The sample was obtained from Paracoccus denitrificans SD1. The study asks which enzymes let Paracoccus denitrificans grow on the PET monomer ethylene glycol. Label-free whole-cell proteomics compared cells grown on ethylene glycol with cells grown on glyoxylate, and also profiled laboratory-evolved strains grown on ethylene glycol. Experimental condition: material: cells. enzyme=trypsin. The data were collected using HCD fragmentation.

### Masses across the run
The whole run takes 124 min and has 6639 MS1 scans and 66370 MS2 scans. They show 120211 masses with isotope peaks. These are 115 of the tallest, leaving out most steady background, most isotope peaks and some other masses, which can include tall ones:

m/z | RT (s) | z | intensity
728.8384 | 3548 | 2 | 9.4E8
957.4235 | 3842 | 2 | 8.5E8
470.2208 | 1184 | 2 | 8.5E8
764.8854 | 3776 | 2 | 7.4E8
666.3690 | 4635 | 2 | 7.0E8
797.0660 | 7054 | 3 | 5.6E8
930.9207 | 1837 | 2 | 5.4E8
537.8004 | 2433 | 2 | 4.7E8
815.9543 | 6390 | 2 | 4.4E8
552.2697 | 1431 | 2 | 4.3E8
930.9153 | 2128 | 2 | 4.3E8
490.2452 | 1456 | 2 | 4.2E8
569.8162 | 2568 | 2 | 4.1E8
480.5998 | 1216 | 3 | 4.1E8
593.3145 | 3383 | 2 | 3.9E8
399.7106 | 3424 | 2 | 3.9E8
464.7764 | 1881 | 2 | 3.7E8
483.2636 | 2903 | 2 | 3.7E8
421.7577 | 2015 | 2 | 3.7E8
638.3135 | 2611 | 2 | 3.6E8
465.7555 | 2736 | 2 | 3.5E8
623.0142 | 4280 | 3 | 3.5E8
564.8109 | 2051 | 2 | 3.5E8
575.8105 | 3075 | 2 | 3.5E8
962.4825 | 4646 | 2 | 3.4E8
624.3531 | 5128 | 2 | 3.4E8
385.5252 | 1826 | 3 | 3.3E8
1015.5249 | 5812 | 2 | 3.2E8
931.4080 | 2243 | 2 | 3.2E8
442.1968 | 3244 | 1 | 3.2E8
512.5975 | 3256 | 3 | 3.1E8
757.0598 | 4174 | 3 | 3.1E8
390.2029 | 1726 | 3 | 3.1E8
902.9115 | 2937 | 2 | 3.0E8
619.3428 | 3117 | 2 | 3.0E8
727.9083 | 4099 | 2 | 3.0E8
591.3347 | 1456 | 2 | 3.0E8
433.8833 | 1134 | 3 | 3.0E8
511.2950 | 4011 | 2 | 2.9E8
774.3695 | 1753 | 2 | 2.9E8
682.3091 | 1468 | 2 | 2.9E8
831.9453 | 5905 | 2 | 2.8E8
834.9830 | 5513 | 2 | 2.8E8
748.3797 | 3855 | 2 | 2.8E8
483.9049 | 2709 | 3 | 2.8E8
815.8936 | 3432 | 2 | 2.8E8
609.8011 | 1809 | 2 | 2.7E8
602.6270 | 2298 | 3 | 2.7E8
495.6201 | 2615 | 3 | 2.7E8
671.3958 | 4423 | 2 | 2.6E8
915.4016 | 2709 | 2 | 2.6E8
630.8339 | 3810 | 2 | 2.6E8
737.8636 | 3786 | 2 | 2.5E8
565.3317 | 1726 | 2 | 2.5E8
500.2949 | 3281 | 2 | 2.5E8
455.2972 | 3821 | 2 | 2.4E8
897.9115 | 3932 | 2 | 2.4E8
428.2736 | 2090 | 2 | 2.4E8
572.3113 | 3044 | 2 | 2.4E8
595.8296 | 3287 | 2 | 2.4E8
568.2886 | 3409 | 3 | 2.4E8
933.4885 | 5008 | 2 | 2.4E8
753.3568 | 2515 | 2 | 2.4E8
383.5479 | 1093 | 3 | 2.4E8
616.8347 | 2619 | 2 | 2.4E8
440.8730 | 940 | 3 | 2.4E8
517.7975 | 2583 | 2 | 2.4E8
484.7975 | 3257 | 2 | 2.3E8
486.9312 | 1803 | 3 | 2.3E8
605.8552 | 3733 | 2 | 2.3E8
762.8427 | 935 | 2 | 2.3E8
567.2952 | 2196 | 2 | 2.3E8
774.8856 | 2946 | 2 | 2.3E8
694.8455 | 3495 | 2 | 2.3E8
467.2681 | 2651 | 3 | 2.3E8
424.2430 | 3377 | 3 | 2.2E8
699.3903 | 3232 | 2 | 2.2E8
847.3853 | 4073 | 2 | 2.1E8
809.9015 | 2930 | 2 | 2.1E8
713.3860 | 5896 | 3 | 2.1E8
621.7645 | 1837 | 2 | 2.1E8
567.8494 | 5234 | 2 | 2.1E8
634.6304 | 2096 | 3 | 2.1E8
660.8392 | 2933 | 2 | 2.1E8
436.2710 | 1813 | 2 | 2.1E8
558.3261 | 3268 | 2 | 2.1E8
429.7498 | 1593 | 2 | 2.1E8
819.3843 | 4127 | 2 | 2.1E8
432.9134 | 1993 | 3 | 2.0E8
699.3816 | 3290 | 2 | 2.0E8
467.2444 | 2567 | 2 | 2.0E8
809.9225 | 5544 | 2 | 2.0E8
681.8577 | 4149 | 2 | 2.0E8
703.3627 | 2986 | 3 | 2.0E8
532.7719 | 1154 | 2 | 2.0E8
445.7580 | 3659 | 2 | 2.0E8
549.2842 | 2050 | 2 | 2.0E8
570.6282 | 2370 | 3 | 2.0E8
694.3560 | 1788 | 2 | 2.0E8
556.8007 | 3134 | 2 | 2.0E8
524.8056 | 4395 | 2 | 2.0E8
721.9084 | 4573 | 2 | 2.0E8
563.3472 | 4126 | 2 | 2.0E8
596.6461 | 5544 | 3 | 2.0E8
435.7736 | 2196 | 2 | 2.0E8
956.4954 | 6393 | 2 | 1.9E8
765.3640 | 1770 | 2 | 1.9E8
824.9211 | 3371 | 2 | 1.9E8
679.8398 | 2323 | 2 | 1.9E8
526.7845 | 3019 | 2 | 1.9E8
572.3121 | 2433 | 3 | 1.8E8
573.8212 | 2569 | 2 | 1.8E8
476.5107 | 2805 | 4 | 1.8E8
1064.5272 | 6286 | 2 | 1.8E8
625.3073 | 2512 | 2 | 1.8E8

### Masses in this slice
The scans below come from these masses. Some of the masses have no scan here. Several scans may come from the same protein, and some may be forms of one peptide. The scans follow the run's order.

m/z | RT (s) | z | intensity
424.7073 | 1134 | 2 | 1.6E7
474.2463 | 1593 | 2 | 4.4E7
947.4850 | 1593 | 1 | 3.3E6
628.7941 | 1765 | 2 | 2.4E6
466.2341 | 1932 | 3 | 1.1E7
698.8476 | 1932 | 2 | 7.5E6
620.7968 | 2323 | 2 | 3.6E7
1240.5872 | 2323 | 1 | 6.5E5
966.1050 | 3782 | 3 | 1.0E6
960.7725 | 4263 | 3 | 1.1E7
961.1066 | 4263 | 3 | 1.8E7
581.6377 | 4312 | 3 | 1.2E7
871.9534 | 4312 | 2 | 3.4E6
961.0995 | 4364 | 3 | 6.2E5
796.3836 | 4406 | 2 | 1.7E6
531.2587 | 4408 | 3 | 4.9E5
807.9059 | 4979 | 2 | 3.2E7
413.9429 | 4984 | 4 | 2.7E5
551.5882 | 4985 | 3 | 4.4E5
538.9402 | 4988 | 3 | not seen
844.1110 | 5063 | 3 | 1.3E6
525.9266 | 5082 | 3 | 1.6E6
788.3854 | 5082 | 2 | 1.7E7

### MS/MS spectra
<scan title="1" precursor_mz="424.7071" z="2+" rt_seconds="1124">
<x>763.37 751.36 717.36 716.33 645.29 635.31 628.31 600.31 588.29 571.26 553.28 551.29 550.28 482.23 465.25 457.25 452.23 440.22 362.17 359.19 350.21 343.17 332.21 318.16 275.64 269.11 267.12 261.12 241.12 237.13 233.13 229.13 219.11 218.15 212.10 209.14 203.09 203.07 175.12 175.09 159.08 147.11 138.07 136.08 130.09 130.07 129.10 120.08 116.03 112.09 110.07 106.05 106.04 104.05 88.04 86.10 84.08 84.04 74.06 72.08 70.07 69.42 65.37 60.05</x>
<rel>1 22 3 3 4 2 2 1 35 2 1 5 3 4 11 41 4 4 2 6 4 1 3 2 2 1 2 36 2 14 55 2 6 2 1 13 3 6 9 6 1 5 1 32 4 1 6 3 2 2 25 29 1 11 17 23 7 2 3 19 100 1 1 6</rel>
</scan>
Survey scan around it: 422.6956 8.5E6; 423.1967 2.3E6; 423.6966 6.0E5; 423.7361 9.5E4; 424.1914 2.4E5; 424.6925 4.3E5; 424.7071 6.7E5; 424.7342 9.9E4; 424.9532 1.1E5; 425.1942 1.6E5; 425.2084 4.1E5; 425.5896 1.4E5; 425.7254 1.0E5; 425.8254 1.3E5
Matched peaks: y1 +R (175.12), y4 +PNA (457.25), y4(2+) (229.13), y5 +M (588.29), y6 +Y (751.36), b2 +PY (261.12), y3-NH3 (343.17), y4-NH3 (440.22), y5-NH3 (571.26), a2 (233.13), internal PN (212.10), P immonium (70.07), M immonium (104.05), R-NH3 immonium (112.09), Y immonium (136.08)
Candidate sequences:
* PYMPNAR - probable, 95%
Source protein: Extracellular solute-binding protein, family 5 (Pden_1671, A1B2M4)

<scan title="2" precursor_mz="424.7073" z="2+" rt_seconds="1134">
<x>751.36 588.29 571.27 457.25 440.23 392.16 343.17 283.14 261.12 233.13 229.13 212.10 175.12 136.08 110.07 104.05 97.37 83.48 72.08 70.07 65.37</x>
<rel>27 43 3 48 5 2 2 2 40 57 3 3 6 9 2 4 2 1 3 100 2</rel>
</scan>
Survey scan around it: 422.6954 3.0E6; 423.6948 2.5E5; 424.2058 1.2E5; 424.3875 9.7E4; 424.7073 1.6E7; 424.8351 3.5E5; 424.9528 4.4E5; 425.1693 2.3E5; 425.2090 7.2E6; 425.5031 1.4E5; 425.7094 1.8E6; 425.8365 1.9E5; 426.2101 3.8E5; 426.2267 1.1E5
The same precursor as scan 1 and at about the same time. Recurring here: that scan's b2, y1, y4, y4(2+), y5 and y6.
Matched peaks: y1 +R (175.12), y4 +PNA (457.25), y4(2+) (229.13), y5 +M (588.29), y6 +Y (751.36), b2 +PY (261.12), b3 +M (392.16), y3-NH3 (343.17), y4-NH3 (440.23), y5-NH3 (571.27), a2 (233.13), internal PN (212.10), internal PNA (283.14), P immonium (70.07), M immonium (104.05), Y immonium (136.08)
Candidate sequences:
* PYMPNAR - probable, 95%
Source protein: Extracellular solute-binding protein, family 5 (Pden_1671, A1B2M4)

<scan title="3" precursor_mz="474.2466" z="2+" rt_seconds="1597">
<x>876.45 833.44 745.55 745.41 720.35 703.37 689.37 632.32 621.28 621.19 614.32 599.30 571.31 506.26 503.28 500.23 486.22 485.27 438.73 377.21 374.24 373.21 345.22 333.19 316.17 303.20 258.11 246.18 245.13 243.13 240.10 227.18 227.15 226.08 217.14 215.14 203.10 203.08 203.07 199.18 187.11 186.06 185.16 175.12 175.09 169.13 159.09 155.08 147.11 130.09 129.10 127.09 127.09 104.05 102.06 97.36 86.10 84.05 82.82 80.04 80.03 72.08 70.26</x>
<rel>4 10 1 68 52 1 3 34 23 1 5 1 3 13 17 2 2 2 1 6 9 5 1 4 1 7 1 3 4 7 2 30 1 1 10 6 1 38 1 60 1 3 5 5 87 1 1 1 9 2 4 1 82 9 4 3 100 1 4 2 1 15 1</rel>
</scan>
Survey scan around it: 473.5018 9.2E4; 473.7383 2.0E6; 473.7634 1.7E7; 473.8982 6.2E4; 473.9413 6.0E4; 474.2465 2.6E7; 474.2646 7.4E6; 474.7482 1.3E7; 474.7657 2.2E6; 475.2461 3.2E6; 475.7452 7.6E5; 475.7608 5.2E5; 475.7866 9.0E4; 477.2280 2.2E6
Matched peaks: y1 +K (147.11), y2 +V (246.18), y3 +G (303.20), y4 +A (374.24), y5 +E (503.28), y6 +E (632.32), y7 +L (745.41), y7(2+) (373.21), y8 +M (876.45), y8(2+) (438.73), b2 +AM (203.08), b3 +L (316.17), y1-H2O (129.10), y1-NH3 (130.09), y5-H2O (485.27), y6-H2O (614.32), a2 (175.09), internal LE-CO (215.14), internal ML-CO (217.14), internal EAG-H2O (240.10), internal LE (243.13), internal ML (245.13), internal EAG (258.11), V immonium (72.08), E-H2O immonium (84.05), L/I immonium (86.10), E immonium (102.06), M immonium (104.05)
Candidate sequences:
* AMLEEAGVK - secure, 99%
Source protein: Extracellular solute-binding protein, family 5 (Pden_1671, A1B2M4)

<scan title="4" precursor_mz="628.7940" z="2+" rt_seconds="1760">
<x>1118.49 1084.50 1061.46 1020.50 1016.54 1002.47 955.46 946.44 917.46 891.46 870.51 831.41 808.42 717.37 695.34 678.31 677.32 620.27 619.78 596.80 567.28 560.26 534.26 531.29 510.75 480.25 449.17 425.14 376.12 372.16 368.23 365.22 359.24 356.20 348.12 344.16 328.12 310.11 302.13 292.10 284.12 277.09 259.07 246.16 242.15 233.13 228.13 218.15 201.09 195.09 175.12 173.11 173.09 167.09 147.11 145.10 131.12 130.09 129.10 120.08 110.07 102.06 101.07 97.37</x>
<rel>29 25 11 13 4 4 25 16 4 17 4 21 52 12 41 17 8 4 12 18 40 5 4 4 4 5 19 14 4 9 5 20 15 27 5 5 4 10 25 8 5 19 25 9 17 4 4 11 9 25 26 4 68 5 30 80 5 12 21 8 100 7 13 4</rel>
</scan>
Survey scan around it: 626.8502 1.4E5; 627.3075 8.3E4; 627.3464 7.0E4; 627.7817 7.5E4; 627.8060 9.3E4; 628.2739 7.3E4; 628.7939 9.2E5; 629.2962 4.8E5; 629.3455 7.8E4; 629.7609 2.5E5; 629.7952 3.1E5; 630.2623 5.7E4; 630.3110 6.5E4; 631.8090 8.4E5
Matched peaks: y1 +K (147.11), y2 +A (218.15), y3 +F (365.22), y4 +D (480.25), y5 +S (567.28), y6 +Q (695.34), y7 +I (808.42), y8 +M[Oxidation] (955.46), y9 +E (1084.50), b2 +TA (173.09), b3 +E (302.13), b4 +M[Oxidation] (449.17), y1-H2O (129.10), y1-NH3 (130.09), y6-H2O (677.32), y6-NH3 (678.31), y8-CH4SO (891.46), y9-CH4SO (1020.50), b3-H2O (284.12), a2 (145.10), precursor-CH4SO(2+) (596.80), internal AE (201.09), internal IQ (242.15), internal EM[Oxidation]-H2O (259.07), internal EM[Oxidation] (277.09), internal AEM[Oxidation] (348.12), Q immonium (101.07), E immonium (102.06), F immonium (120.08)
Candidate sequences:
* TAEM[Oxidation]IQSDFAK - secure, 99%
Source protein: Extracellular solute-binding protein, family 5 (Pden_1671, A1B2M4)

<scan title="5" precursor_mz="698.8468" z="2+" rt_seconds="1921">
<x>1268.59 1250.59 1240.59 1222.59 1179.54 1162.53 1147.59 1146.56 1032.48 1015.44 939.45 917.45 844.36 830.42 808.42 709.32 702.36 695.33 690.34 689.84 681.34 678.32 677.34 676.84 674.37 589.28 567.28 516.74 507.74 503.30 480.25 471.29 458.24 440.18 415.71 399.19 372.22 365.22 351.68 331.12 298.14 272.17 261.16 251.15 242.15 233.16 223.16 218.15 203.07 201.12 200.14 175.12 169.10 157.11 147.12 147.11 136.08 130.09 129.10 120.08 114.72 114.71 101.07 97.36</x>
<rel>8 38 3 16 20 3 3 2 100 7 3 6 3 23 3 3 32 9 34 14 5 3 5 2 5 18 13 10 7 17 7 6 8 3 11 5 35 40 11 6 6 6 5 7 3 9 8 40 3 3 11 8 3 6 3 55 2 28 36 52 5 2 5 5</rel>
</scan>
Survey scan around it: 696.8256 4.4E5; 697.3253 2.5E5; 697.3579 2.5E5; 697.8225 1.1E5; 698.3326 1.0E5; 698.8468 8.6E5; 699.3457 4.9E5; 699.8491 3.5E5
Against scan 4, this peptide measures about 140.11 Da heavier. Recurring here: that scan's y1, y2, y3, y4, y5, y6 and y7. Moved by the same mass: scan 4's b4 to 589.28 (b5 here).
Matched peaks: y1 +K (147.11), y2 +A (218.15), y3 +F (365.22), y4 +D (480.25), y5 +S (567.28), y6 +Q (695.33), y7 +I (808.42), y11 (1240.59), b4 (458.24), b5 +M (589.28), b6 +I (702.36), b6(2+) (351.68), b7 +Q (830.42), b7(2+) (415.71), b8 +S (917.45), b9 +D (1032.48), b9(2+) (516.74), b10 +F (1179.54), b11 +A (1250.59), y1-H2O (129.10), y1-NH3 (130.09), y2-H2O (200.14), y2-NH3 (201.12), y6-NH3 (678.32), b9-NH3 (1015.44), b9-H2O(2+) (507.74), a6 (674.37), a11 (1222.59), precursor-H2O(2+) (689.84), precursor-NH3(2+) (690.34), internal SD (203.07), internal IQ (242.15), internal QSD (331.12), Q immonium (101.07), F immonium (120.08)
Candidate sequences:
* RTAEMIQSDFAK - secure, 99%
Source protein: Extracellular solute-binding protein, family 5 (Pden_1671, A1B2M4)

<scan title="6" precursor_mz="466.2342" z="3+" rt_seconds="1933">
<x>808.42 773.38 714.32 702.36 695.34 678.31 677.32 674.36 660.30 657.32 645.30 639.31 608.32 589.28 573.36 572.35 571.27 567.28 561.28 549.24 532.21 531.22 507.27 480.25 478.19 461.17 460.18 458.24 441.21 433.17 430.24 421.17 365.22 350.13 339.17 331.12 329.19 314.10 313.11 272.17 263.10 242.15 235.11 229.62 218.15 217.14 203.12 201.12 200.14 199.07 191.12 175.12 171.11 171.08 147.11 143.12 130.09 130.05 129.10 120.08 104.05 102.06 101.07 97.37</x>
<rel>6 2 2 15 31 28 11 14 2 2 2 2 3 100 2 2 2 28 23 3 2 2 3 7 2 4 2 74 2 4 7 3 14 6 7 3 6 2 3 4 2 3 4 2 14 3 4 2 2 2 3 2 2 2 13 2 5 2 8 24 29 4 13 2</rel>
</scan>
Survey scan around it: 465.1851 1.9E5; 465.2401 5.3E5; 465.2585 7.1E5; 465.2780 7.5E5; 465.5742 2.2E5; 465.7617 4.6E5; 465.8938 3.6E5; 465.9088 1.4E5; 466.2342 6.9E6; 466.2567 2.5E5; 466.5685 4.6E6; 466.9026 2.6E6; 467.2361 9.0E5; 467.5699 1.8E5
Same neutral mass as scan 5, at another charge and at about the same time. The peaks in common include that scan's b6, y1, y2, y3, y4, y5, y6 and y7.
Matched peaks: y1 +K (147.11), y2 +A (218.15), y3 +F (365.22), y4 +D (480.25), y5 +S (567.28), y6 +Q (695.34), y7 +I (808.42), b3 +RTA (329.19), b4 +E (458.24), b4(2+) (229.62), b5 +M (589.28), b6 +I (702.36), y1-H2O (129.10), y1-NH3 (130.09), y2-H2O (200.14), y2-NH3 (201.12), y6-H2O (677.32), y6-NH3 (678.31), y6-H2O(2+) (339.17), b4-NH3 (441.21), b5-H2O (571.27), a4 (430.24), a5 (561.28), a6 (674.36), internal DF-CO (235.11), internal IQ (242.15), internal DF (263.10), internal QSD-H2O (313.11), internal QSD (331.12), internal SDF (350.13), internal SDFA (421.17), internal TAEM (433.17), internal QSDF (478.19), Q immonium (101.07), E immonium (102.06), M immonium (104.05), F immonium (120.08)
Candidate sequences:
* RTAEMIQSDFAK - secure, 99%
Source protein: Extracellular solute-binding protein, family 5 (Pden_1671, A1B2M4)

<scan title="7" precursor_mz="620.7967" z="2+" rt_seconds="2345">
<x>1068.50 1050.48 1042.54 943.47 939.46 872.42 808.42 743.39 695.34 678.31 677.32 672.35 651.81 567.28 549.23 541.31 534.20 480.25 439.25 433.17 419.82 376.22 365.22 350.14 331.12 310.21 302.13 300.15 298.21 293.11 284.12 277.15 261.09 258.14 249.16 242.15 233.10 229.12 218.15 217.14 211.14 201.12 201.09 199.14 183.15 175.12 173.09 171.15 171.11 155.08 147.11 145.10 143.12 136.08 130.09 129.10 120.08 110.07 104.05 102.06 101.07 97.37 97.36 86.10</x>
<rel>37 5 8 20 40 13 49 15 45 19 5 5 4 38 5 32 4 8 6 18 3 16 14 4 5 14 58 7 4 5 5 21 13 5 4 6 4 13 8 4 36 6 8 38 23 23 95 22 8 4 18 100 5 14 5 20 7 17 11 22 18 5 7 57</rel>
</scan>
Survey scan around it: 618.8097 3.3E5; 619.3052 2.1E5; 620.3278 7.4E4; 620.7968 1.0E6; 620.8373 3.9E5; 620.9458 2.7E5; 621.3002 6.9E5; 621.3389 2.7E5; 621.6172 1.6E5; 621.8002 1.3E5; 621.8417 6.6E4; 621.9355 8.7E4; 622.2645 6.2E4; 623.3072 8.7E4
Relative to scan 4, this peptide measures about 15.99 Da lighter. Shared peaks include that scan's b3, y1, y2, y3, y4, y5, y6 and y7. Moved by the same mass: that scan's b4 to 433.17, y8 to 939.46, y9 to 1068.50.
Matched peaks: y1 +K (147.11), y2 +A (218.15), y3 +F (365.22), y4 +D (480.25), y5 +S (567.28), y6 +Q (695.34), y7 +I (808.42), y8 +M (939.46), y9 +E (1068.50), b2 +TA (173.09), b3 +E (302.13), b4 +M (433.17), y1-H2O (129.10), y1-NH3 (130.09), y2-NH3 (201.12), y6-H2O (677.32), y6-NH3 (678.31), b2-H2O (155.08), b3-H2O (284.12), a2 (145.10), internal AE (201.09), internal EM-CO (233.10), internal IQ (242.15), internal EM (261.09), internal SDF (350.14), L/I immonium (86.10), Q immonium (101.07), E immonium (102.06), M immonium (104.05), F immonium (120.08)
Candidate sequences:
* TAEMIQSDFAK - secure, 99%
Source protein: Extracellular solute-binding protein, family 5 (Pden_1671, A1B2M4)

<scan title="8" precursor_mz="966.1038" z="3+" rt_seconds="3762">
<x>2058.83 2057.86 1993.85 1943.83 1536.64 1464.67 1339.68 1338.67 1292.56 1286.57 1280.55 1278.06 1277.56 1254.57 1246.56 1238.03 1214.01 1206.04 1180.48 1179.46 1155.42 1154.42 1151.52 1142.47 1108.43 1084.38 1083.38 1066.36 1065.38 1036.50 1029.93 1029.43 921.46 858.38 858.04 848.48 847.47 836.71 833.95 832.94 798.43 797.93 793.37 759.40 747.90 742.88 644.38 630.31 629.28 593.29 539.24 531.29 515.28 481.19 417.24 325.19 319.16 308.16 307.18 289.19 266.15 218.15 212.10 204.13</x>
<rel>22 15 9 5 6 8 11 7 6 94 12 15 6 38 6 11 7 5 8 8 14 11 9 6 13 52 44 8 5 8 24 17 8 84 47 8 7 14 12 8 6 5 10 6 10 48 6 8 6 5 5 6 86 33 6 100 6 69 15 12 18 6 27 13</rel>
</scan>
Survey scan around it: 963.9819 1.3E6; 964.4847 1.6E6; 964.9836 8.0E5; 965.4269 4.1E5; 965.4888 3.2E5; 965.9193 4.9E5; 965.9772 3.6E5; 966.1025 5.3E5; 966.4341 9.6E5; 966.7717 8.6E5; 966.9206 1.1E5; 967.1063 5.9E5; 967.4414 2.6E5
Matched peaks: y2 +AK (218.15), y3 +A (289.19), y5 +PE (515.28), y6 +D (630.31), y7 +Y (793.37), y8 +K (921.46), y9 +D (1036.50), y10 +D (1151.52), y11 +E (1280.55), y13 +AI (1464.67), y17 (1943.83), y21(2+) (1238.03), y22(2+) +P (1286.57), y22(3+) (858.04), b2 +NP (212.10), b3 +I (325.19), y21-CH4SO(2+) (1206.04), y22-H2O(2+) (1277.56), y22-NH3(2+) (1278.06), b3-H2O (307.18), b3-NH3 (308.16), internal PPTM[Oxidation]W (629.28), y22(3+) 13C (858.38)
Candidate sequences:
* NPIPPTM[Oxidation]WSYNDAIEDDKYDPEAAK - secure, 99%
Source protein: Extracellular solute-binding protein, family 5 (Pden_1671, A1B2M4)

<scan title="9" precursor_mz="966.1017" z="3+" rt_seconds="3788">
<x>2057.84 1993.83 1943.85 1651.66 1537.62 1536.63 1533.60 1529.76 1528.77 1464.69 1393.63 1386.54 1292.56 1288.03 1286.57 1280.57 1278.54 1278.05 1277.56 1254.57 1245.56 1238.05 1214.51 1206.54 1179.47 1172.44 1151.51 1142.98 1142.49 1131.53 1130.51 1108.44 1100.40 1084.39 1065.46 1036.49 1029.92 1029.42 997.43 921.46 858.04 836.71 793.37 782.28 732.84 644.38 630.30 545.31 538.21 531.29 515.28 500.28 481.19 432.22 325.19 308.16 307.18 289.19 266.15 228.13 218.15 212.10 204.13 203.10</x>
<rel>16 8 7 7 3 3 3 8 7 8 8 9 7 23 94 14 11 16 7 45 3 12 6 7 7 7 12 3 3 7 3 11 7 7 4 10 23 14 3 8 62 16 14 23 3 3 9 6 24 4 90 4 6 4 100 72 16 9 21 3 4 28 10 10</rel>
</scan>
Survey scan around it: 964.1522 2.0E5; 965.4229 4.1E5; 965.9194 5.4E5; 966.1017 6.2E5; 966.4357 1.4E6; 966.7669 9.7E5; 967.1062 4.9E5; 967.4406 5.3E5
Same precursor as scan 8 and at about the same time. Recurring here: scan 8's y9, y10, y11, y13, y17, y21(2+), y22(2+) and y22(3+).
Matched peaks: y2 +AK (218.15), y3 +A (289.19), y5 +PE (515.28), y6 +D (630.30), y7 +Y (793.37), y8 +K (921.46), y9 +D (1036.49), y10 +D (1151.51), y11 +E (1280.57), y12 +I (1393.63), y13 +A (1464.69), y13(2+) (732.84), y17 (1943.85), y18(2+) +W (1065.46), y21(2+) +PTM[Oxidation] (1238.05), y22(2+) +P (1286.57), y22(3+) (858.04), b2 +NP (212.10), b3 +I (325.19), y22-H2O(2+) (1277.56), y22-NH3(2+) (1278.05), b3-H2O (307.18), b3-NH3 (308.16)
Candidate sequences:
* NPIPPTM[Oxidation]WSYNDAIEDDKYDPEAAK - secure, 99%
Source protein: Extracellular solute-binding protein, family 5 (Pden_1671, A1B2M4)

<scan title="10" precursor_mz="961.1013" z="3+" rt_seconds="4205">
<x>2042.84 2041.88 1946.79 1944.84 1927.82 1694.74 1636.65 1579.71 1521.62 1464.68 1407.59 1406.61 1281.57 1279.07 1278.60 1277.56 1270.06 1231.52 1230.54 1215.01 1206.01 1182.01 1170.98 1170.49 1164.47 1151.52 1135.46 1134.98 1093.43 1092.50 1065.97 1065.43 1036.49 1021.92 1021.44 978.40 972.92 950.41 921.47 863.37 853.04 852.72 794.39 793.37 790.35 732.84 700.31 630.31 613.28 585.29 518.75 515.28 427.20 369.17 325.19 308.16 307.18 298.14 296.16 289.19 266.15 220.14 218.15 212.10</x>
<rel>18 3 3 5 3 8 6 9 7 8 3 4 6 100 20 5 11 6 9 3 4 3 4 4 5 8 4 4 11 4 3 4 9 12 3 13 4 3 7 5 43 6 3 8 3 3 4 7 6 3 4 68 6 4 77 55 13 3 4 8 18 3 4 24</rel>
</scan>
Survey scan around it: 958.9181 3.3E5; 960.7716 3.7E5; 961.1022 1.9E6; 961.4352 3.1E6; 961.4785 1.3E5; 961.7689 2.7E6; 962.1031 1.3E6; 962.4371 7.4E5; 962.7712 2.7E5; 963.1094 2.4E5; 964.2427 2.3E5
Relative to scan 9, the neutral mass is about 15.00 Da lighter. The peaks in common include that scan's y5, y6, y7, y8, y9, y10, y13 and y13(2+). Shifted by that mass, divided by the ion's charge: scan 9's y22(2+) to 1279.07, y22(3+) to 853.04.
Matched peaks: y2 +AK (218.15), y3 +A (289.19), y5 +PE (515.28), y6 +D (630.31), y7 +Y (793.37), y8 +K (921.47), y9 +D (1036.49), y9(2+) (518.75), y10 +D (1151.52), y13 +AIE (1464.68), y13(2+) (732.84), y14 +D (1579.71), y14(2+) (790.35), y15 +N[Deamidated] (1694.74), y17 +SY (1944.84), y17(2+) (972.92), y18(2+) +W (1065.97), y20(2+) +TM (1182.01), y22(2+) +PP (1279.07), y22(3+) (853.04), b2 +NP (212.10), b3 +I (325.19), y6-NH3 (613.28), y22-H2O(2+) (1270.06), b3-H2O (307.18), b3-NH3 (308.16), internal PPT (296.16), internal PEA (298.14), internal PEAA (369.17), internal PPTM (427.20), internal PPTMWS (700.31)
Candidate sequences:
* NPIPPTMWSYN[Deamidated]DAIEDDKYDPEAAK - secure, 99%
Source protein: Extracellular solute-binding protein, family 5 (Pden_1671, A1B2M4)

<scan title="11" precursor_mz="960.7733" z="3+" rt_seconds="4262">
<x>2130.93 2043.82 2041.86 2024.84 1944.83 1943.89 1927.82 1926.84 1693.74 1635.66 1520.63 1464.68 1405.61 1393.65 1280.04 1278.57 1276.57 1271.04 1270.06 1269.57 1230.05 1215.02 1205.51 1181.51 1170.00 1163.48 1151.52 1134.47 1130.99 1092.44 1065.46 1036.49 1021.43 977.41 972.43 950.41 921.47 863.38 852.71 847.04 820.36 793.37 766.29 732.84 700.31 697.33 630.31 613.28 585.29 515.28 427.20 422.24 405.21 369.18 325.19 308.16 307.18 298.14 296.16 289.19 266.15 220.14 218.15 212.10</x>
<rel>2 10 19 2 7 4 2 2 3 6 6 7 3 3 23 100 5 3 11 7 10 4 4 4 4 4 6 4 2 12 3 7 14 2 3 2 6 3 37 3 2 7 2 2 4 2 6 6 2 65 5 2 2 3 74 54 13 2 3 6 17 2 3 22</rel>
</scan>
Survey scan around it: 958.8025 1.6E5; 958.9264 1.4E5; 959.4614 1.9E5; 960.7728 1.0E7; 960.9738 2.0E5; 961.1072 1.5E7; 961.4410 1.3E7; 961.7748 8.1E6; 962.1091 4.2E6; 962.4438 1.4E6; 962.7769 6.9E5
Against scan 10, this peptide measures about 0.98 Da lighter. Recurring here: scan 10's y5, y6, y7, y8, y9, y10, y13 and y13(2+). Moved by the same mass, divided by the ion's charge: scan 10's y15 to 1693.74, y17(2+) to 972.43, y18(2+) to 1065.46, y20(2+) to 1181.51, y22(2+) to 1278.57.
Matched peaks: y2 +AK (218.15), y3 +A (289.19), y5 +PE (515.28), y6 +D (630.31), y7 +Y (793.37), y8 +K (921.47), y9 +D (1036.49), y10 +D (1151.52), y12 +IE (1393.65), y12(2+) (697.33), y13 +A (1464.68), y13(2+) (732.84), y15 +ND (1693.74), y17(2+) +SY (972.43), y18(2+) +W (1065.46), y19(2+) +M (1130.99), y20(2+) +T (1181.51), y21(2+) +P (1230.05), y22(2+) +P (1278.57), y22(3+) (852.71), b2 +NP (212.10), b3 +I (325.19), b4 +P (422.24), y6-NH3 (613.28), y22-H2O(2+) (1269.57), y22-NH3(2+) (1270.06), b3-H2O (307.18), b3-NH3 (308.16), b4-NH3 (405.21), internal PPT (296.16), internal PEA (298.14), internal PEAA (369.18), internal PPTM (427.20), internal PPTMWS (700.31)
Candidate sequences:
* NPIPPTMWSYNDAIEDDKYDPEAAK - secure, 99%
Source protein: Extracellular solute-binding protein, family 5 (Pden_1671, A1B2M4)

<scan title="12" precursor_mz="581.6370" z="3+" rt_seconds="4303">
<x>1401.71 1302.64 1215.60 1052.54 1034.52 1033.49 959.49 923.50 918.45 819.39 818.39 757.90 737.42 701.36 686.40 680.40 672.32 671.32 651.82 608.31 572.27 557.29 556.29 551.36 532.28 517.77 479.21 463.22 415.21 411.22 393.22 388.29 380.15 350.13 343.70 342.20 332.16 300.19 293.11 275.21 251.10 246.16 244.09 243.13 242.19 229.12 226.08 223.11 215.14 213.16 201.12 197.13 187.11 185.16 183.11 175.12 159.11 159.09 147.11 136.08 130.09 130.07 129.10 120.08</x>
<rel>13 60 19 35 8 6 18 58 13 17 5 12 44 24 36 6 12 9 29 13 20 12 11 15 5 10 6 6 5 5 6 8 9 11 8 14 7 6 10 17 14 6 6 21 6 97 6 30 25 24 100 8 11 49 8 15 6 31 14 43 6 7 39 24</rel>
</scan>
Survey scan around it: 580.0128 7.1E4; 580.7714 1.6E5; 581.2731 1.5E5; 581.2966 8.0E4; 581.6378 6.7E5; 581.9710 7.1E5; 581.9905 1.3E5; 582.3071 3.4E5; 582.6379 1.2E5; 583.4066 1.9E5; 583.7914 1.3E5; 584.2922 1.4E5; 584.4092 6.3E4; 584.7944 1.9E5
Matched peaks: y1 +K (147.11), y2 +K (275.21), y3 +L (388.29), y4 +Y (551.36), y5 +E (680.40), y6 +G (737.42), y7 +W (923.50), y8 +E (1052.54), y9 +Y (1215.60), y9(2+) (608.31), y10 +S (1302.64), y10(2+) (651.82), y11 +V (1401.71), y11(2+) (701.36), y12(2+) +I (757.90), b2 +VE (229.12), b3 +I (342.20), y1-H2O (129.10), y1-NH3 (130.09), y8-H2O(2+) (517.77), a2 (201.12), internal VS-CO (159.11), internal IV-CO (185.16), internal VS (187.11), internal IV (213.16), internal EI-CO (215.14), internal SY-CO (223.11), internal LK (242.19), internal EI (243.13), internal SY (251.10), internal YE (293.11), internal IVS (300.19), internal GEY (350.13), internal SYE (380.15), internal GEYL (463.22), internal VSYE (479.21), Y immonium (136.08), W immonium (159.09)
Candidate sequences:
* VEIVSYEWGEYLKK - secure, 99%
Source protein: Extracellular solute-binding protein, family 5 (Pden_1671, A1B2M4)

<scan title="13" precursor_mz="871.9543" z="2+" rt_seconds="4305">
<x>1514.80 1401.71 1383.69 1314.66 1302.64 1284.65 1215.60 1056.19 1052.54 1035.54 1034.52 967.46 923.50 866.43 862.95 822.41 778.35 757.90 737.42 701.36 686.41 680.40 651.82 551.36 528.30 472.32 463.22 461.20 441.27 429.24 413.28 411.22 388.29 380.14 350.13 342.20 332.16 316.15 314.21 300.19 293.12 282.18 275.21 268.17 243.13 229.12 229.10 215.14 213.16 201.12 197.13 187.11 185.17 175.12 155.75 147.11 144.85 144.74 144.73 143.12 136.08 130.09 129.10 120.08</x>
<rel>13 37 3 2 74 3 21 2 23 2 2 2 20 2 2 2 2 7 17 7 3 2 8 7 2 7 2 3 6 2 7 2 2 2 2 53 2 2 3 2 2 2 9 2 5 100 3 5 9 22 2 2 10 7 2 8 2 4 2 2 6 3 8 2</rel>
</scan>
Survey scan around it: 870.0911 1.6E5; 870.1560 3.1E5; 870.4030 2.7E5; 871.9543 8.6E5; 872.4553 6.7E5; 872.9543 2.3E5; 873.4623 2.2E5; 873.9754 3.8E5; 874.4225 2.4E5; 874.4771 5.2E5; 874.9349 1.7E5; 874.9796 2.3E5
Same neutral mass as scan 12, at another charge and at about the same time. The peaks in common include scan 12's y7, y8, y9, y10, y10(2+), y11, y11(2+) and y12(2+).
Matched peaks: y1 +K (147.11), y2 +K (275.21), y3 +L (388.29), y4 +Y (551.36), y5 +E (680.40), y6 +G (737.42), y7 +W (923.50), y8 +E (1052.54), y9 +Y (1215.60), y10 +S (1302.64), y10(2+) (651.82), y11 +V (1401.71), y11(2+) (701.36), y12 +I (1514.80), y12(2+) (757.90), y13(2+) +E (822.41), b2 +VE (229.12), b3 +I (342.20), b4 +V (441.27), b5 +S (528.30), y1-H2O (129.10), y1-NH3 (130.09), y8-H2O (1034.52), y11-H2O (1383.69), a2 (201.12), a3 (314.21), a4 (413.28), precursor-H2O(2+) (862.95), internal IV-CO (185.17), internal VS (187.11), internal IV (213.16), internal EI-CO (215.14), internal EI (243.13), internal IVS-H2O (282.18), internal YE (293.12), internal IVS (300.19), internal GEY (350.13), internal SYE (380.14), internal EIVS (429.24), internal GEYL (463.22), Y immonium (136.08)
Candidate sequences:
* VEIVSYEWGEYLKK - secure, 99%
Source protein: Extracellular solute-binding protein, family 5 (Pden_1671, A1B2M4)

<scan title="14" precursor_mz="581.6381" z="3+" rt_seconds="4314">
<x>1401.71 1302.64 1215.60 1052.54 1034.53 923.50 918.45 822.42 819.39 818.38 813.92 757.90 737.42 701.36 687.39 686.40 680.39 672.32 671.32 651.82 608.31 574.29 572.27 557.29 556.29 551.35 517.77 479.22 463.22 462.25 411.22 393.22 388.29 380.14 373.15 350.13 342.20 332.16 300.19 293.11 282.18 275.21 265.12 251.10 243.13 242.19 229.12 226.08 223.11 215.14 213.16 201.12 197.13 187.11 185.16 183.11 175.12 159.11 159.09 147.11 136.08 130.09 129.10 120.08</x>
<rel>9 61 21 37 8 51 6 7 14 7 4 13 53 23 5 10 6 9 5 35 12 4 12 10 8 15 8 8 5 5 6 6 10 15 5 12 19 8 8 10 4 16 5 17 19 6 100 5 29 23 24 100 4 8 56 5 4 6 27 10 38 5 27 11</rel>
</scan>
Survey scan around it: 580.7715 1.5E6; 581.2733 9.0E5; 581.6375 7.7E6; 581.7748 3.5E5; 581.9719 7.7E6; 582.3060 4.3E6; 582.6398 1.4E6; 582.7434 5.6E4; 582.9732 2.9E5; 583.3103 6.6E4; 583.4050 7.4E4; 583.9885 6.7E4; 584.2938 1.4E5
The same neutral mass as scan 13, in a different charge state and at about the same time. Recurring here: scan 13's y8, y9, y10, y10(2+), y11, y11(2+), y12(2+) and y13(2+).
Matched peaks: y1 +K (147.11), y2 +K (275.21), y3 +L (388.29), y4 +Y (551.35), y5 +E (680.39), y6 +G (737.42), y7 +W (923.50), y7(2+) (462.25), y8 +E (1052.54), y9 +Y (1215.60), y9(2+) (608.31), y10 +S (1302.64), y10(2+) (651.82), y11 +V (1401.71), y11(2+) (701.36), y12(2+) +I (757.90), y13(2+) +E (822.42), b2 +VE (229.12), b3 +I (342.20), y1-H2O (129.10), y1-NH3 (130.09), y8-H2O (1034.53), y8-H2O(2+) (517.77), a2 (201.12), internal VS-CO (159.11), internal IV-CO (185.16), internal VS (187.11), internal IV (213.16), internal EI-CO (215.14), internal SY-CO (223.11), internal LK (242.19), internal EI (243.13), internal SY (251.10), internal YE-CO (265.12), internal IVS-H2O (282.18), internal YE (293.11), internal IVS (300.19), internal GEY (350.13), internal EWG (373.15), internal SYE (380.14), internal GEYL (463.22), internal VSYE (479.22), Y immonium (136.08), W immonium (159.09)
Candidate sequences:
* VEIVSYEWGEYLKK - secure, 99%
Source protein: Extracellular solute-binding protein, family 5 (Pden_1671, A1B2M4)

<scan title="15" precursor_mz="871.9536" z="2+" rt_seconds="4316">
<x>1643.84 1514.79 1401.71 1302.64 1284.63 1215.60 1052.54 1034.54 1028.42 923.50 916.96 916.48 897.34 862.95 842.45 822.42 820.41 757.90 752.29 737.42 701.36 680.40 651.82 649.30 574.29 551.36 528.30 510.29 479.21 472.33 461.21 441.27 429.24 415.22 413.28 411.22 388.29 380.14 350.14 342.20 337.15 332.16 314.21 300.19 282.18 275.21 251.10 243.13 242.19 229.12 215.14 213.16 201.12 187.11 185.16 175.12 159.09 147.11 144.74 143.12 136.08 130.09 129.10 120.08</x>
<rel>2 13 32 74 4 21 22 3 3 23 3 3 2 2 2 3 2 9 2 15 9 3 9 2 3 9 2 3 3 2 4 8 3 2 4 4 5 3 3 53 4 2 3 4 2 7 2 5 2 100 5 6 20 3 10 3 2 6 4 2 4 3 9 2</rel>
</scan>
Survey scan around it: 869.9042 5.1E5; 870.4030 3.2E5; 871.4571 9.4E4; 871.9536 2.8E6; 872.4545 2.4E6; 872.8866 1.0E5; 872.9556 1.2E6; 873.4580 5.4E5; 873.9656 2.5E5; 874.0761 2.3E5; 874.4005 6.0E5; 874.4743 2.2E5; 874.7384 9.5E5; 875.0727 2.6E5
The same neutral mass as scan 14, in a different charge state and at about the same time. Recurring here: scan 14's y8, y9, y10, y10(2+), y11, y11(2+), y12(2+) and y13(2+).
Matched peaks: y1 +K (147.11), y2 +K (275.21), y3 +L (388.29), y4 +Y (551.36), y5 +E (680.40), y6 +G (737.42), y7 +W (923.50), y8 +E (1052.54), y9 +Y (1215.60), y10 +S (1302.64), y10(2+) (651.82), y11 +V (1401.71), y11(2+) (701.36), y12 +I (1514.79), y12(2+) (757.90), y13 +E (1643.84), y13(2+) (822.42), b2 +VE (229.12), b3 +I (342.20), b4 +V (441.27), b5 +S (528.30), b7 +YE (820.41), y1-H2O (129.10), y1-NH3 (130.09), y8-H2O (1034.54), y10-H2O (1284.63), b5-H2O (510.29), a2 (201.12), a3 (314.21), a4 (413.28), precursor-H2O(2+) (862.95), internal IV-CO (185.16), internal VS (187.11), internal IV (213.16), internal EI-CO (215.14), internal LK (242.19), internal EI (243.13), internal SY (251.10), internal IVS-H2O (282.18), internal IVS (300.19), internal GEY (350.14), internal SYE (380.14), internal EIVS (429.24), internal VSYE (479.21), Y immonium (136.08), W immonium (159.09)
Candidate sequences:
* VEIVSYEWGEYLKK - secure, 99%
Source protein: Extracellular solute-binding protein, family 5 (Pden_1671, A1B2M4)

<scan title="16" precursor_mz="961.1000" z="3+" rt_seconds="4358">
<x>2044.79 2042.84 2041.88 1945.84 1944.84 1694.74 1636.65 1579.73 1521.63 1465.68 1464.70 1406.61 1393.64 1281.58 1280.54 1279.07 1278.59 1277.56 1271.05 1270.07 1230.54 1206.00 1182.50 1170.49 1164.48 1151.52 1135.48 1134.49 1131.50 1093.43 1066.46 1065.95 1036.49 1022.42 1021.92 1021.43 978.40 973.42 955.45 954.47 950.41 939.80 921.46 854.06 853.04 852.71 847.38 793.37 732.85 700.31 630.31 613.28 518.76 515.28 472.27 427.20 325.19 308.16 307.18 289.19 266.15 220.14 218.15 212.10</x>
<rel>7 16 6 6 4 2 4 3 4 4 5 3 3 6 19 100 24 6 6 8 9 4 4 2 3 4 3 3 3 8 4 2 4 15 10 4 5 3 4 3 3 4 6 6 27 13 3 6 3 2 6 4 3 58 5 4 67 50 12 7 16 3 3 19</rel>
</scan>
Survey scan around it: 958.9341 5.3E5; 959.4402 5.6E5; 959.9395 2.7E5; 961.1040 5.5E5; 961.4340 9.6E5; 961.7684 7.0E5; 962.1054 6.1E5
The same precursor as scan 10, but 3 min later. Recurring here: scan 10's y13, y13(2+), y14, y15, y17, y18(2+), y22(2+) and y22(3+).
Matched peaks: y2 +AK (218.15), y3 +A (289.19), y5 +PE (515.28), y6 +D (630.31), y7 +Y (793.37), y8 +K (921.46), y9 +D (1036.49), y9(2+) (518.76), y10 +D (1151.52), y12 +IE (1393.64), y13 +A (1464.70), y13(2+) (732.85), y14 +D (1579.73), y15 +N[Deamidated] (1694.74), y17 +SY (1944.84), y18(2+) +W (1065.95), y21(2+) +PTM (1230.54), y22(2+) +P (1279.07), y22(3+) (853.04), b2 +NP (212.10), b3 +I (325.19), y6-NH3 (613.28), y10-NH3 (1134.49), y22-H2O(2+) (1270.07), b3-H2O (307.18), b3-NH3 (308.16), internal PPTM (427.20), internal PPTMWS (700.31), y18(2+) 13C (1066.46), y17 13C (1945.84)
Candidate sequences:
* NPIPPTMWSYN[Deamidated]DAIEDDKYDPEAAK - probable, 95%
Source protein: Extracellular solute-binding protein, family 5 (Pden_1671, A1B2M4)

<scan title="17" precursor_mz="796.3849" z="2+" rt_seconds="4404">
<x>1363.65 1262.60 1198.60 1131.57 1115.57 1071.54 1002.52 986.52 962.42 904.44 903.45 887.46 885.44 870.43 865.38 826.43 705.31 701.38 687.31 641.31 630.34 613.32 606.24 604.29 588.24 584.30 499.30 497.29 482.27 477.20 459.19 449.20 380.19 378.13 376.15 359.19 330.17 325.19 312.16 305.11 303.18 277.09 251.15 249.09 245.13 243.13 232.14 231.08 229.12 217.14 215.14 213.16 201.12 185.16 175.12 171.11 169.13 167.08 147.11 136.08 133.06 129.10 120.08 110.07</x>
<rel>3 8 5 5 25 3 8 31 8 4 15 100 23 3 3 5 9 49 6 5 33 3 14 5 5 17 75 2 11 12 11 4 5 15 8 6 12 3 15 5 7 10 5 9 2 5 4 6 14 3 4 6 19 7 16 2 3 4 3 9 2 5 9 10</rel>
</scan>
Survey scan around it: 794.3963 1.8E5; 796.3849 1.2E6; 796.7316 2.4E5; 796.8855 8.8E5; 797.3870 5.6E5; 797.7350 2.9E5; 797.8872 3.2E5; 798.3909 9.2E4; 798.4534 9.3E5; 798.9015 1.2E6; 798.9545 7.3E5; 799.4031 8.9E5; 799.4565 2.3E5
Matched peaks: y1 +R (175.12), y2 +Q (303.18), y4 +PV (499.30), y5 +M (630.34), y6 +A (701.38), y7 +W (887.46), y8 +V (986.52), y9 +E (1115.57), y10 +M[Oxidation] (1262.60), y11 +T (1363.65), b2 +DL (229.12), b3 +T (330.17), b4 +M[Oxidation] (477.20), b5 +E (606.24), b6 +V (705.31), b8 +WA (962.42), y4-NH3 (482.27), y7-NH3 (870.43), y10-CH4SO (1198.60), b3-H2O (312.16), b4-H2O (459.19), b5-H2O (588.24), b6-CH4SO (641.31), b6-H2O (687.31), a2 (201.12), a4 (449.20), internal LT (215.14), internal TM[Oxidation]-H2O (231.08), internal TM[Oxidation] (249.09), internal M[Oxidation]E (277.09), internal PVQ (325.19), internal M[Oxidation]EV (376.15), internal TM[Oxidation]E (378.13)
Candidate sequences:
* DLTM[Oxidation]EVWAMPVQR - secure, 99%
Source protein: Extracellular solute-binding protein, family 5 (Pden_1671, A1B2M4)

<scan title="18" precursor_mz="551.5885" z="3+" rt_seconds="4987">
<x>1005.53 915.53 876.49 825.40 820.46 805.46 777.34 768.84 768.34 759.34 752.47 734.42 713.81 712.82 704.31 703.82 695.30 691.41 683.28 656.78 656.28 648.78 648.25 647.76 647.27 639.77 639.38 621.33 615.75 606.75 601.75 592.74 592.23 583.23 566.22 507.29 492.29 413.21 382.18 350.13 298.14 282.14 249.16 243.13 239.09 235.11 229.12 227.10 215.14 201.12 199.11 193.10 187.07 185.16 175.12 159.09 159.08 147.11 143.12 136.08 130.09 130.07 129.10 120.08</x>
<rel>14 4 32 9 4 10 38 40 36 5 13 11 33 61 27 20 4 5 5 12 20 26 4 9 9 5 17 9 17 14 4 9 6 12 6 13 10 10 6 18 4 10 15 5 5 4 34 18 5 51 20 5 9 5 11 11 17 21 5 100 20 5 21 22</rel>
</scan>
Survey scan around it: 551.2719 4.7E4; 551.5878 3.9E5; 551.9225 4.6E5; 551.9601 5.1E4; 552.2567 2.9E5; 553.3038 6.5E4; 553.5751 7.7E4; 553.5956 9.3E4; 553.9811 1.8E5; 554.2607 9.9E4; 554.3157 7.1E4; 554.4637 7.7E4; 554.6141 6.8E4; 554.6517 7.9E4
Relative to scan 12, this peptide measures about 90.15 Da lighter. Recurring here: that scan's b2 and y1. Shifted by that mass, divided by the ion's charge: that scan's y6 to 647.27 (y5 here), y10(2+) to 606.75 (y9(2+) here), y11(2+) to 656.28 (y10(2+) here), y12(2+) to 712.82 (y11(2+) here).
Matched peaks: y1 +K (147.11), y5 (647.27), y9(2+) (606.75), y10(2+) +V (656.28), y11(2+) +I (712.82), y12(2+) +E (777.34), b2 +VE (229.12), y1-H2O (129.10), y1-NH3 (130.09), y10-NH3(2+) (647.76), y11-H2O(2+) (703.82), y11-NH3(2+) (704.31), y12-H2O(2+) (768.34), y12-NH3(2+) (768.84), a2 (201.12), internal EI-CO (215.14), internal EI (243.13), Y immonium (136.08), W immonium (159.09)
Candidate sequences:
* VEIVSYEWGEYLK plus a calcium ion in place of two protons (+37.947 Da), site not determined - probable, 90%
Source protein: Extracellular solute-binding protein, family 5 (Pden_1671, A1B2M4)

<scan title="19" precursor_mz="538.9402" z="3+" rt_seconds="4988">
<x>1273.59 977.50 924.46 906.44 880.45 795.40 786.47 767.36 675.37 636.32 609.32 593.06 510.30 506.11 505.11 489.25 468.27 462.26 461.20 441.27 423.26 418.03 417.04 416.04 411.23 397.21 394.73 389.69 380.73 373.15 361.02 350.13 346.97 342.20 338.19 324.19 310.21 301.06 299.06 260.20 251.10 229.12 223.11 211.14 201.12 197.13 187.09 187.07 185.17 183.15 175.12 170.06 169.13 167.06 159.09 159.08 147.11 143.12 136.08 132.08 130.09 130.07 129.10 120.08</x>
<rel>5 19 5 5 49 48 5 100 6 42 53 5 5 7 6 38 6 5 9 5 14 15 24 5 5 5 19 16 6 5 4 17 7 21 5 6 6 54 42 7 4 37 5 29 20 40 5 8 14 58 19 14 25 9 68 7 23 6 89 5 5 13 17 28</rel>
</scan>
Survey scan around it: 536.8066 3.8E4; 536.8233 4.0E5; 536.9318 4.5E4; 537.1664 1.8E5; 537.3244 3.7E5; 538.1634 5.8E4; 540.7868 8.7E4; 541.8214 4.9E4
Against scan 18, the neutral mass is about 37.94 Da lighter. Recurring here: scan 18's b2 and y1. Shifted by that mass: scan 18's y5 to 609.32.
Matched peaks: y1 +K (147.11), y2 +L (260.20), y3 +Y (423.26), y5 +GE (609.32), y6 +W (795.40), y7 +E (924.46), b2 +VE (229.12), b3 +I (342.20), b4 +V (441.27), y1-H2O (129.10), y1-NH3 (130.09), y6-NH3(2+) (389.69), y7-H2O (906.44), b3-H2O (324.19), b5-H2O (510.30), a2 (201.12), internal GEY (350.13), internal EWG (373.15), Y immonium (136.08), W immonium (159.09)
Candidate sequences:
* VEIVSYEWGEYLK - secure, 99%
Source protein: Extracellular solute-binding protein, family 5 (Pden_1671, A1B2M4)
Probable co-eluting peptide: VPIMGWFAR/2 at m/z 538.79, with y1 (175.12), b2 (197.13), b3 (310.21), y5 (636.32), y6 (767.36), y7 (880.45), y8 (977.50)

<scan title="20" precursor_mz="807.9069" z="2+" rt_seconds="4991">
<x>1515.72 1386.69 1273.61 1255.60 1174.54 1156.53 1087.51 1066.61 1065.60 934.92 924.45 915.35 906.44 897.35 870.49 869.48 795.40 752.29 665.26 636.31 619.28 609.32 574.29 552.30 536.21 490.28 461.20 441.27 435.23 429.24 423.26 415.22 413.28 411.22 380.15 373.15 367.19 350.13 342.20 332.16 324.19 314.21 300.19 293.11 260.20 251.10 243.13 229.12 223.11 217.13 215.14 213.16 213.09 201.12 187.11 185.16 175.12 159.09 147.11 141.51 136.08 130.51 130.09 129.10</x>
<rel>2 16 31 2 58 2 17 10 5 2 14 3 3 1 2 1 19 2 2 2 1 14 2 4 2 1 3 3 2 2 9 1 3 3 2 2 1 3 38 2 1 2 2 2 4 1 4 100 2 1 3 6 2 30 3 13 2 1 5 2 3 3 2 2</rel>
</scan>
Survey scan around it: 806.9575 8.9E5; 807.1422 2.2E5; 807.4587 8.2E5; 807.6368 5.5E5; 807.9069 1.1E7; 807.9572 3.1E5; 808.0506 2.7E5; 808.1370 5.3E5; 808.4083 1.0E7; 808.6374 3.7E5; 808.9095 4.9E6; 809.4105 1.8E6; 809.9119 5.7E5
The same neutral mass as scan 19, at another charge and at about the same time. The peaks in common include that scan's b3, b4, y1, y2, y3, y5, y6 and y7.
Matched peaks: y1 +K (147.11), y2 +L (260.20), y3 +Y (423.26), y4 +E (552.30), y5 +G (609.32), y6 +W (795.40), y7 +E (924.45), y8 +Y (1087.51), y9 +S (1174.54), y10 +V (1273.61), y11 +I (1386.69), b2 +VE (229.12), b3 +I (342.20), b4 +V (441.27), y1-H2O (129.10), y1-NH3 (130.09), y7-H2O (906.44), y9-H2O (1156.53), y10-H2O (1255.60), b3-H2O (324.19), a2 (201.12), a3 (314.21), a4 (413.28), internal IV-CO (185.16), internal VS (187.11), internal IV (213.16), internal EI-CO (215.14), internal SY-CO (223.11), internal EI (243.13), internal SY (251.10), internal YE (293.11), internal IVS (300.19), internal GEY (350.13), internal EWG (373.15), internal SYE (380.15), internal EIVS (429.24), internal YEWG (536.21), Y immonium (136.08), W immonium (159.09)
Candidate sequences:
* VEIVSYEWGEYLK - secure, 99%
Source protein: Extracellular solute-binding protein, family 5 (Pden_1671, A1B2M4)

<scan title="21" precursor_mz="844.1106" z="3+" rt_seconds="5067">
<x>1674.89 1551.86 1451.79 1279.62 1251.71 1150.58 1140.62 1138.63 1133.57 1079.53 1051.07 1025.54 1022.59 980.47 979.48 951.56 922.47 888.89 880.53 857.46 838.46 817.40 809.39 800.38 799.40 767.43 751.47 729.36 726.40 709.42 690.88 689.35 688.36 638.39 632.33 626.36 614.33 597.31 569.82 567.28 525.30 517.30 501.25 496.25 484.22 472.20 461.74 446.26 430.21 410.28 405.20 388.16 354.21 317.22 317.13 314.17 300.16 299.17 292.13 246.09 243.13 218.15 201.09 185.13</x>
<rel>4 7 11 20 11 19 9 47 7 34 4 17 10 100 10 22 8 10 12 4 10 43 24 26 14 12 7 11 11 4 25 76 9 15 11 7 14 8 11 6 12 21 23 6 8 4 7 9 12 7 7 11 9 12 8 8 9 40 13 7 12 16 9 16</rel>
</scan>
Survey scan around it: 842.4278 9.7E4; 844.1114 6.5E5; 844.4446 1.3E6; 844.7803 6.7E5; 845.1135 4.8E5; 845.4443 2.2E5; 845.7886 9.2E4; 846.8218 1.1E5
Matched peaks: y2 +AK (218.15), y3 +V (317.22), y4 +E (446.26), y5 +A (517.30), y6 +N[Deamidated] (632.33), y7 +G (689.35), y8 +Q (817.40), y9 +Y (980.47), y10 +V (1079.53), y11 +A (1150.58), y12 +E (1279.62), y20(2+) (1051.07), b2 +AL (185.13), b3 +N (299.17), b4 +M (430.21), b5 +A (501.25), b6 +L (614.33), b7 +D (729.36), b8 +K (857.46), b10 +PA (1025.54), b11 +L (1138.63), b11(2+) (569.82), b12 +I (1251.71), b12(2+) (626.36), b13(2+) +E (690.88), b14 +A (1451.79), b14(2+) (726.40), y8-H2O (799.40), y8-NH3 (800.38), b5-NH3 (484.22), b6-NH3 (597.31), internal EA (201.09), internal IE (243.13), internal NM (246.09), internal YQ (292.13), internal ALD (300.16), internal IEA (314.17), internal NMA (317.13), internal KPAL (410.28)
Candidate sequences:
* ALNMALDKPALIEAVYQGN[Deamidated]AEVAK - secure, 99%
Source protein: Extracellular solute-binding protein, family 5 (Pden_1671, A1B2M4)

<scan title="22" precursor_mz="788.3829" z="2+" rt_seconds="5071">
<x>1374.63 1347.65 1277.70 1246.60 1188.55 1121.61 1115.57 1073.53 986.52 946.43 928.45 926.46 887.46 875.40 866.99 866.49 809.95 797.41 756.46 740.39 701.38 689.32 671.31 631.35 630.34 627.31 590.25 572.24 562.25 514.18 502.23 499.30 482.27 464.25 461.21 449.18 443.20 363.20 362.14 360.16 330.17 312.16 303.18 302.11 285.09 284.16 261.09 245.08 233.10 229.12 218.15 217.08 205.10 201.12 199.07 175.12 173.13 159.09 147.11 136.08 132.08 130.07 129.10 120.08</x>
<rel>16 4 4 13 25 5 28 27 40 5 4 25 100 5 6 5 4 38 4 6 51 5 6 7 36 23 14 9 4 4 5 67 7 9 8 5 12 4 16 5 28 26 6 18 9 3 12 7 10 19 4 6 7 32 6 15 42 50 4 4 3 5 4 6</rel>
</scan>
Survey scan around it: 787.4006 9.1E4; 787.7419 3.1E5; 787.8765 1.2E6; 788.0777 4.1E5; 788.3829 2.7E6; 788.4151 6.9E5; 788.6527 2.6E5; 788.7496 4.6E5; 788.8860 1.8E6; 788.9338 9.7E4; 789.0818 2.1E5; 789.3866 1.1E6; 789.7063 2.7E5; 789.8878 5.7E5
Relative to scan 17, this peptide measures about 16.00 Da lighter. The peaks in common include scan 17's y1, y2, y4, y5, y6, y7, y8 and y9. Moved by the same mass: scan 17's b4 to 461.21, b5 to 590.25, b6 to 689.32, b8 to 946.43, y10 to 1246.60.
Matched peaks: y1 +R (175.12), y2 +Q (303.18), y4 +PV (499.30), y5 +M (630.34), y6 +A (701.38), y7 +W (887.46), y8 +V (986.52), y9 +E (1115.57), y10 +M (1246.60), y11 +T (1347.65), b2 +DL (229.12), b3 +T (330.17), b4 +M (461.21), b5 +E (590.25), b6 +V (689.32), b7 +W (875.40), b8 +A (946.43), y4-NH3 (482.27), b3-H2O (312.16), b4-H2O (443.20), b5-H2O (572.24), b6-H2O (671.31), a2 (201.12), a5 (562.25), internal TM-CO (205.10), internal TM (233.10), internal ME (261.09), internal MEV (360.16), internal TME (362.14), W immonium (159.09)
Candidate sequences:
* DLTMEVWAMPVQR - secure, 99%
Source protein: Extracellular solute-binding protein, family 5 (Pden_1671, A1B2M4)

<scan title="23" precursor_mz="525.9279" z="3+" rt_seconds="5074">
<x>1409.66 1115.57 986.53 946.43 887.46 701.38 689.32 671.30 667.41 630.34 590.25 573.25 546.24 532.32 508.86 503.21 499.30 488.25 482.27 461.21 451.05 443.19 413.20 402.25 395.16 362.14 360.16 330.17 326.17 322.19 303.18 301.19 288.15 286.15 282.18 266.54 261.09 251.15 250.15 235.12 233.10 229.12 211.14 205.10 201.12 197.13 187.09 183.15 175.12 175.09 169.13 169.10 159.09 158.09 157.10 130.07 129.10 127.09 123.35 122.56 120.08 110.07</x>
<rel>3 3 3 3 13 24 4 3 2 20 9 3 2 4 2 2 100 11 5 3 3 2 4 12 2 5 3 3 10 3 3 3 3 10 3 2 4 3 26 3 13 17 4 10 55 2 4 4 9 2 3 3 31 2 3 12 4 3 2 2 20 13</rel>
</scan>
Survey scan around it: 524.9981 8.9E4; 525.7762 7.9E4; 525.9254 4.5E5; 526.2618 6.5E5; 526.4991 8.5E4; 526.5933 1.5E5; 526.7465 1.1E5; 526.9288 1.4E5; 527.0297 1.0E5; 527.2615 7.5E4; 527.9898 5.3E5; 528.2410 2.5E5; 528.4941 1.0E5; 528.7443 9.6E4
The same neutral mass as scan 22, in a different charge state and at about the same time. Recurring here: that scan's y1, y2, y4, y5, y6, y7, y8 and y9.
Matched peaks: y1 +R (175.12), y2 +Q (303.18), y3 +V (402.25), y4 +P (499.30), y4(2+) (250.15), y5 +M (630.34), y6 +A (701.38), y7 +W (887.46), y8 +V (986.53), y9 +E (1115.57), b2 +DL (229.12), b3 +T (330.17), b4 +M (461.21), b5 +E (590.25), b6 +V (689.32), b8 +WA (946.43), y1-NH3 (158.09), y2-NH3 (286.15), y4-NH3 (482.27), b4-H2O (443.19), b6-H2O (671.30), a2 (201.12), internal PV-CO (169.13), internal PV (197.13), internal TM-CO (205.10), internal TM (233.10), internal ME (261.09), internal MEV (360.16), internal TME (362.14), internal MEVW (546.24), W immonium (159.09)
Candidate sequences:
* DLTMEVWAMPVQR - secure, 99%
Source protein: Extracellular solute-binding protein, family 5 (Pden_1671, A1B2M4)

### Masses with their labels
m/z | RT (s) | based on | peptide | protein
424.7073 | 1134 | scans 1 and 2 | PYMPNAR | Extracellular solute-binding protein, family 5 (A1B2M4)
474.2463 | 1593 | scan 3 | AMLEEAGVK | Extracellular solute-binding protein, family 5 (A1B2M4)
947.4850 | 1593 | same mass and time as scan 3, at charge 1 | AMLEEAGVK | Extracellular solute-binding protein, family 5 (A1B2M4)
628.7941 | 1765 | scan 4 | TAEM[Oxidation]IQSDFAK | Extracellular solute-binding protein, family 5 (A1B2M4)
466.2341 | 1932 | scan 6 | RTAEMIQSDFAK | Extracellular solute-binding protein, family 5 (A1B2M4)
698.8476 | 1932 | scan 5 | RTAEMIQSDFAK | Extracellular solute-binding protein, family 5 (A1B2M4)
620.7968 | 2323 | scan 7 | TAEMIQSDFAK | Extracellular solute-binding protein, family 5 (A1B2M4)
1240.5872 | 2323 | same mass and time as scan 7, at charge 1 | TAEMIQSDFAK | Extracellular solute-binding protein, family 5 (A1B2M4)
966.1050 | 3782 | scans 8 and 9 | NPIPPTM[Oxidation]WSYNDAIEDDKYDPEAAK | Extracellular solute-binding protein, family 5 (A1B2M4)
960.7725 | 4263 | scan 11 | NPIPPTMWSYNDAIEDDKYDPEAAK | Extracellular solute-binding protein, family 5 (A1B2M4)
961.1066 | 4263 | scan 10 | NPIPPTMWSYN[Deamidated]DAIEDDKYDPEAAK | Extracellular solute-binding protein, family 5 (A1B2M4)
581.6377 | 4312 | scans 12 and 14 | VEIVSYEWGEYLKK | Extracellular solute-binding protein, family 5 (A1B2M4)
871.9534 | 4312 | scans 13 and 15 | VEIVSYEWGEYLKK | Extracellular solute-binding protein, family 5 (A1B2M4)
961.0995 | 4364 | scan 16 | NPIPPTMWSYN[Deamidated]DAIEDDKYDPEAAK | Extracellular solute-binding protein, family 5 (A1B2M4)
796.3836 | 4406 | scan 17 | DLTM[Oxidation]EVWAMPVQR | Extracellular solute-binding protein, family 5 (A1B2M4)
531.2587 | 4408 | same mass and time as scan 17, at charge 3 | DLTM[Oxidation]EVWAMPVQR | Extracellular solute-binding protein, family 5 (A1B2M4)
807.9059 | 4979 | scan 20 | VEIVSYEWGEYLK | Extracellular solute-binding protein, family 5 (A1B2M4)
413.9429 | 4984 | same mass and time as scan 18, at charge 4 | VEIVSYEWGEYLK with a calcium ion in place of two protons (+37.947 Da) (unlocalised) | Extracellular solute-binding protein, family 5 (A1B2M4)
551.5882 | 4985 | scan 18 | VEIVSYEWGEYLK plus a calcium ion in place of two protons (+37.947 Da), site not determined | Extracellular solute-binding protein, family 5 (A1B2M4)
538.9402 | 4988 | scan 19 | VEIVSYEWGEYLK | Extracellular solute-binding protein, family 5 (A1B2M4)
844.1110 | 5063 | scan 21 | ALNMALDKPALIEAVYQGN[Deamidated]AEVAK | Extracellular solute-binding protein, family 5 (A1B2M4)
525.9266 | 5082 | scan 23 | DLTMEVWAMPVQR | Extracellular solute-binding protein, family 5 (A1B2M4)
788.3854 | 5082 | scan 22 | DLTMEVWAMPVQR | Extracellular solute-binding protein, family 5 (A1B2M4)

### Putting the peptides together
- Scans 1, 2, 3, 4, 5, 6, 7, 8, 9, 10, 11, 12, 13, 14, 15, 16, 17, 18, 19, 20, 21, 22 and 23: 9 peptides of Extracellular solute-binding protein, family 5 (Pden_1671, A1B2M4). These scans cover residues 313-402 and 407-420 of its 538 residues.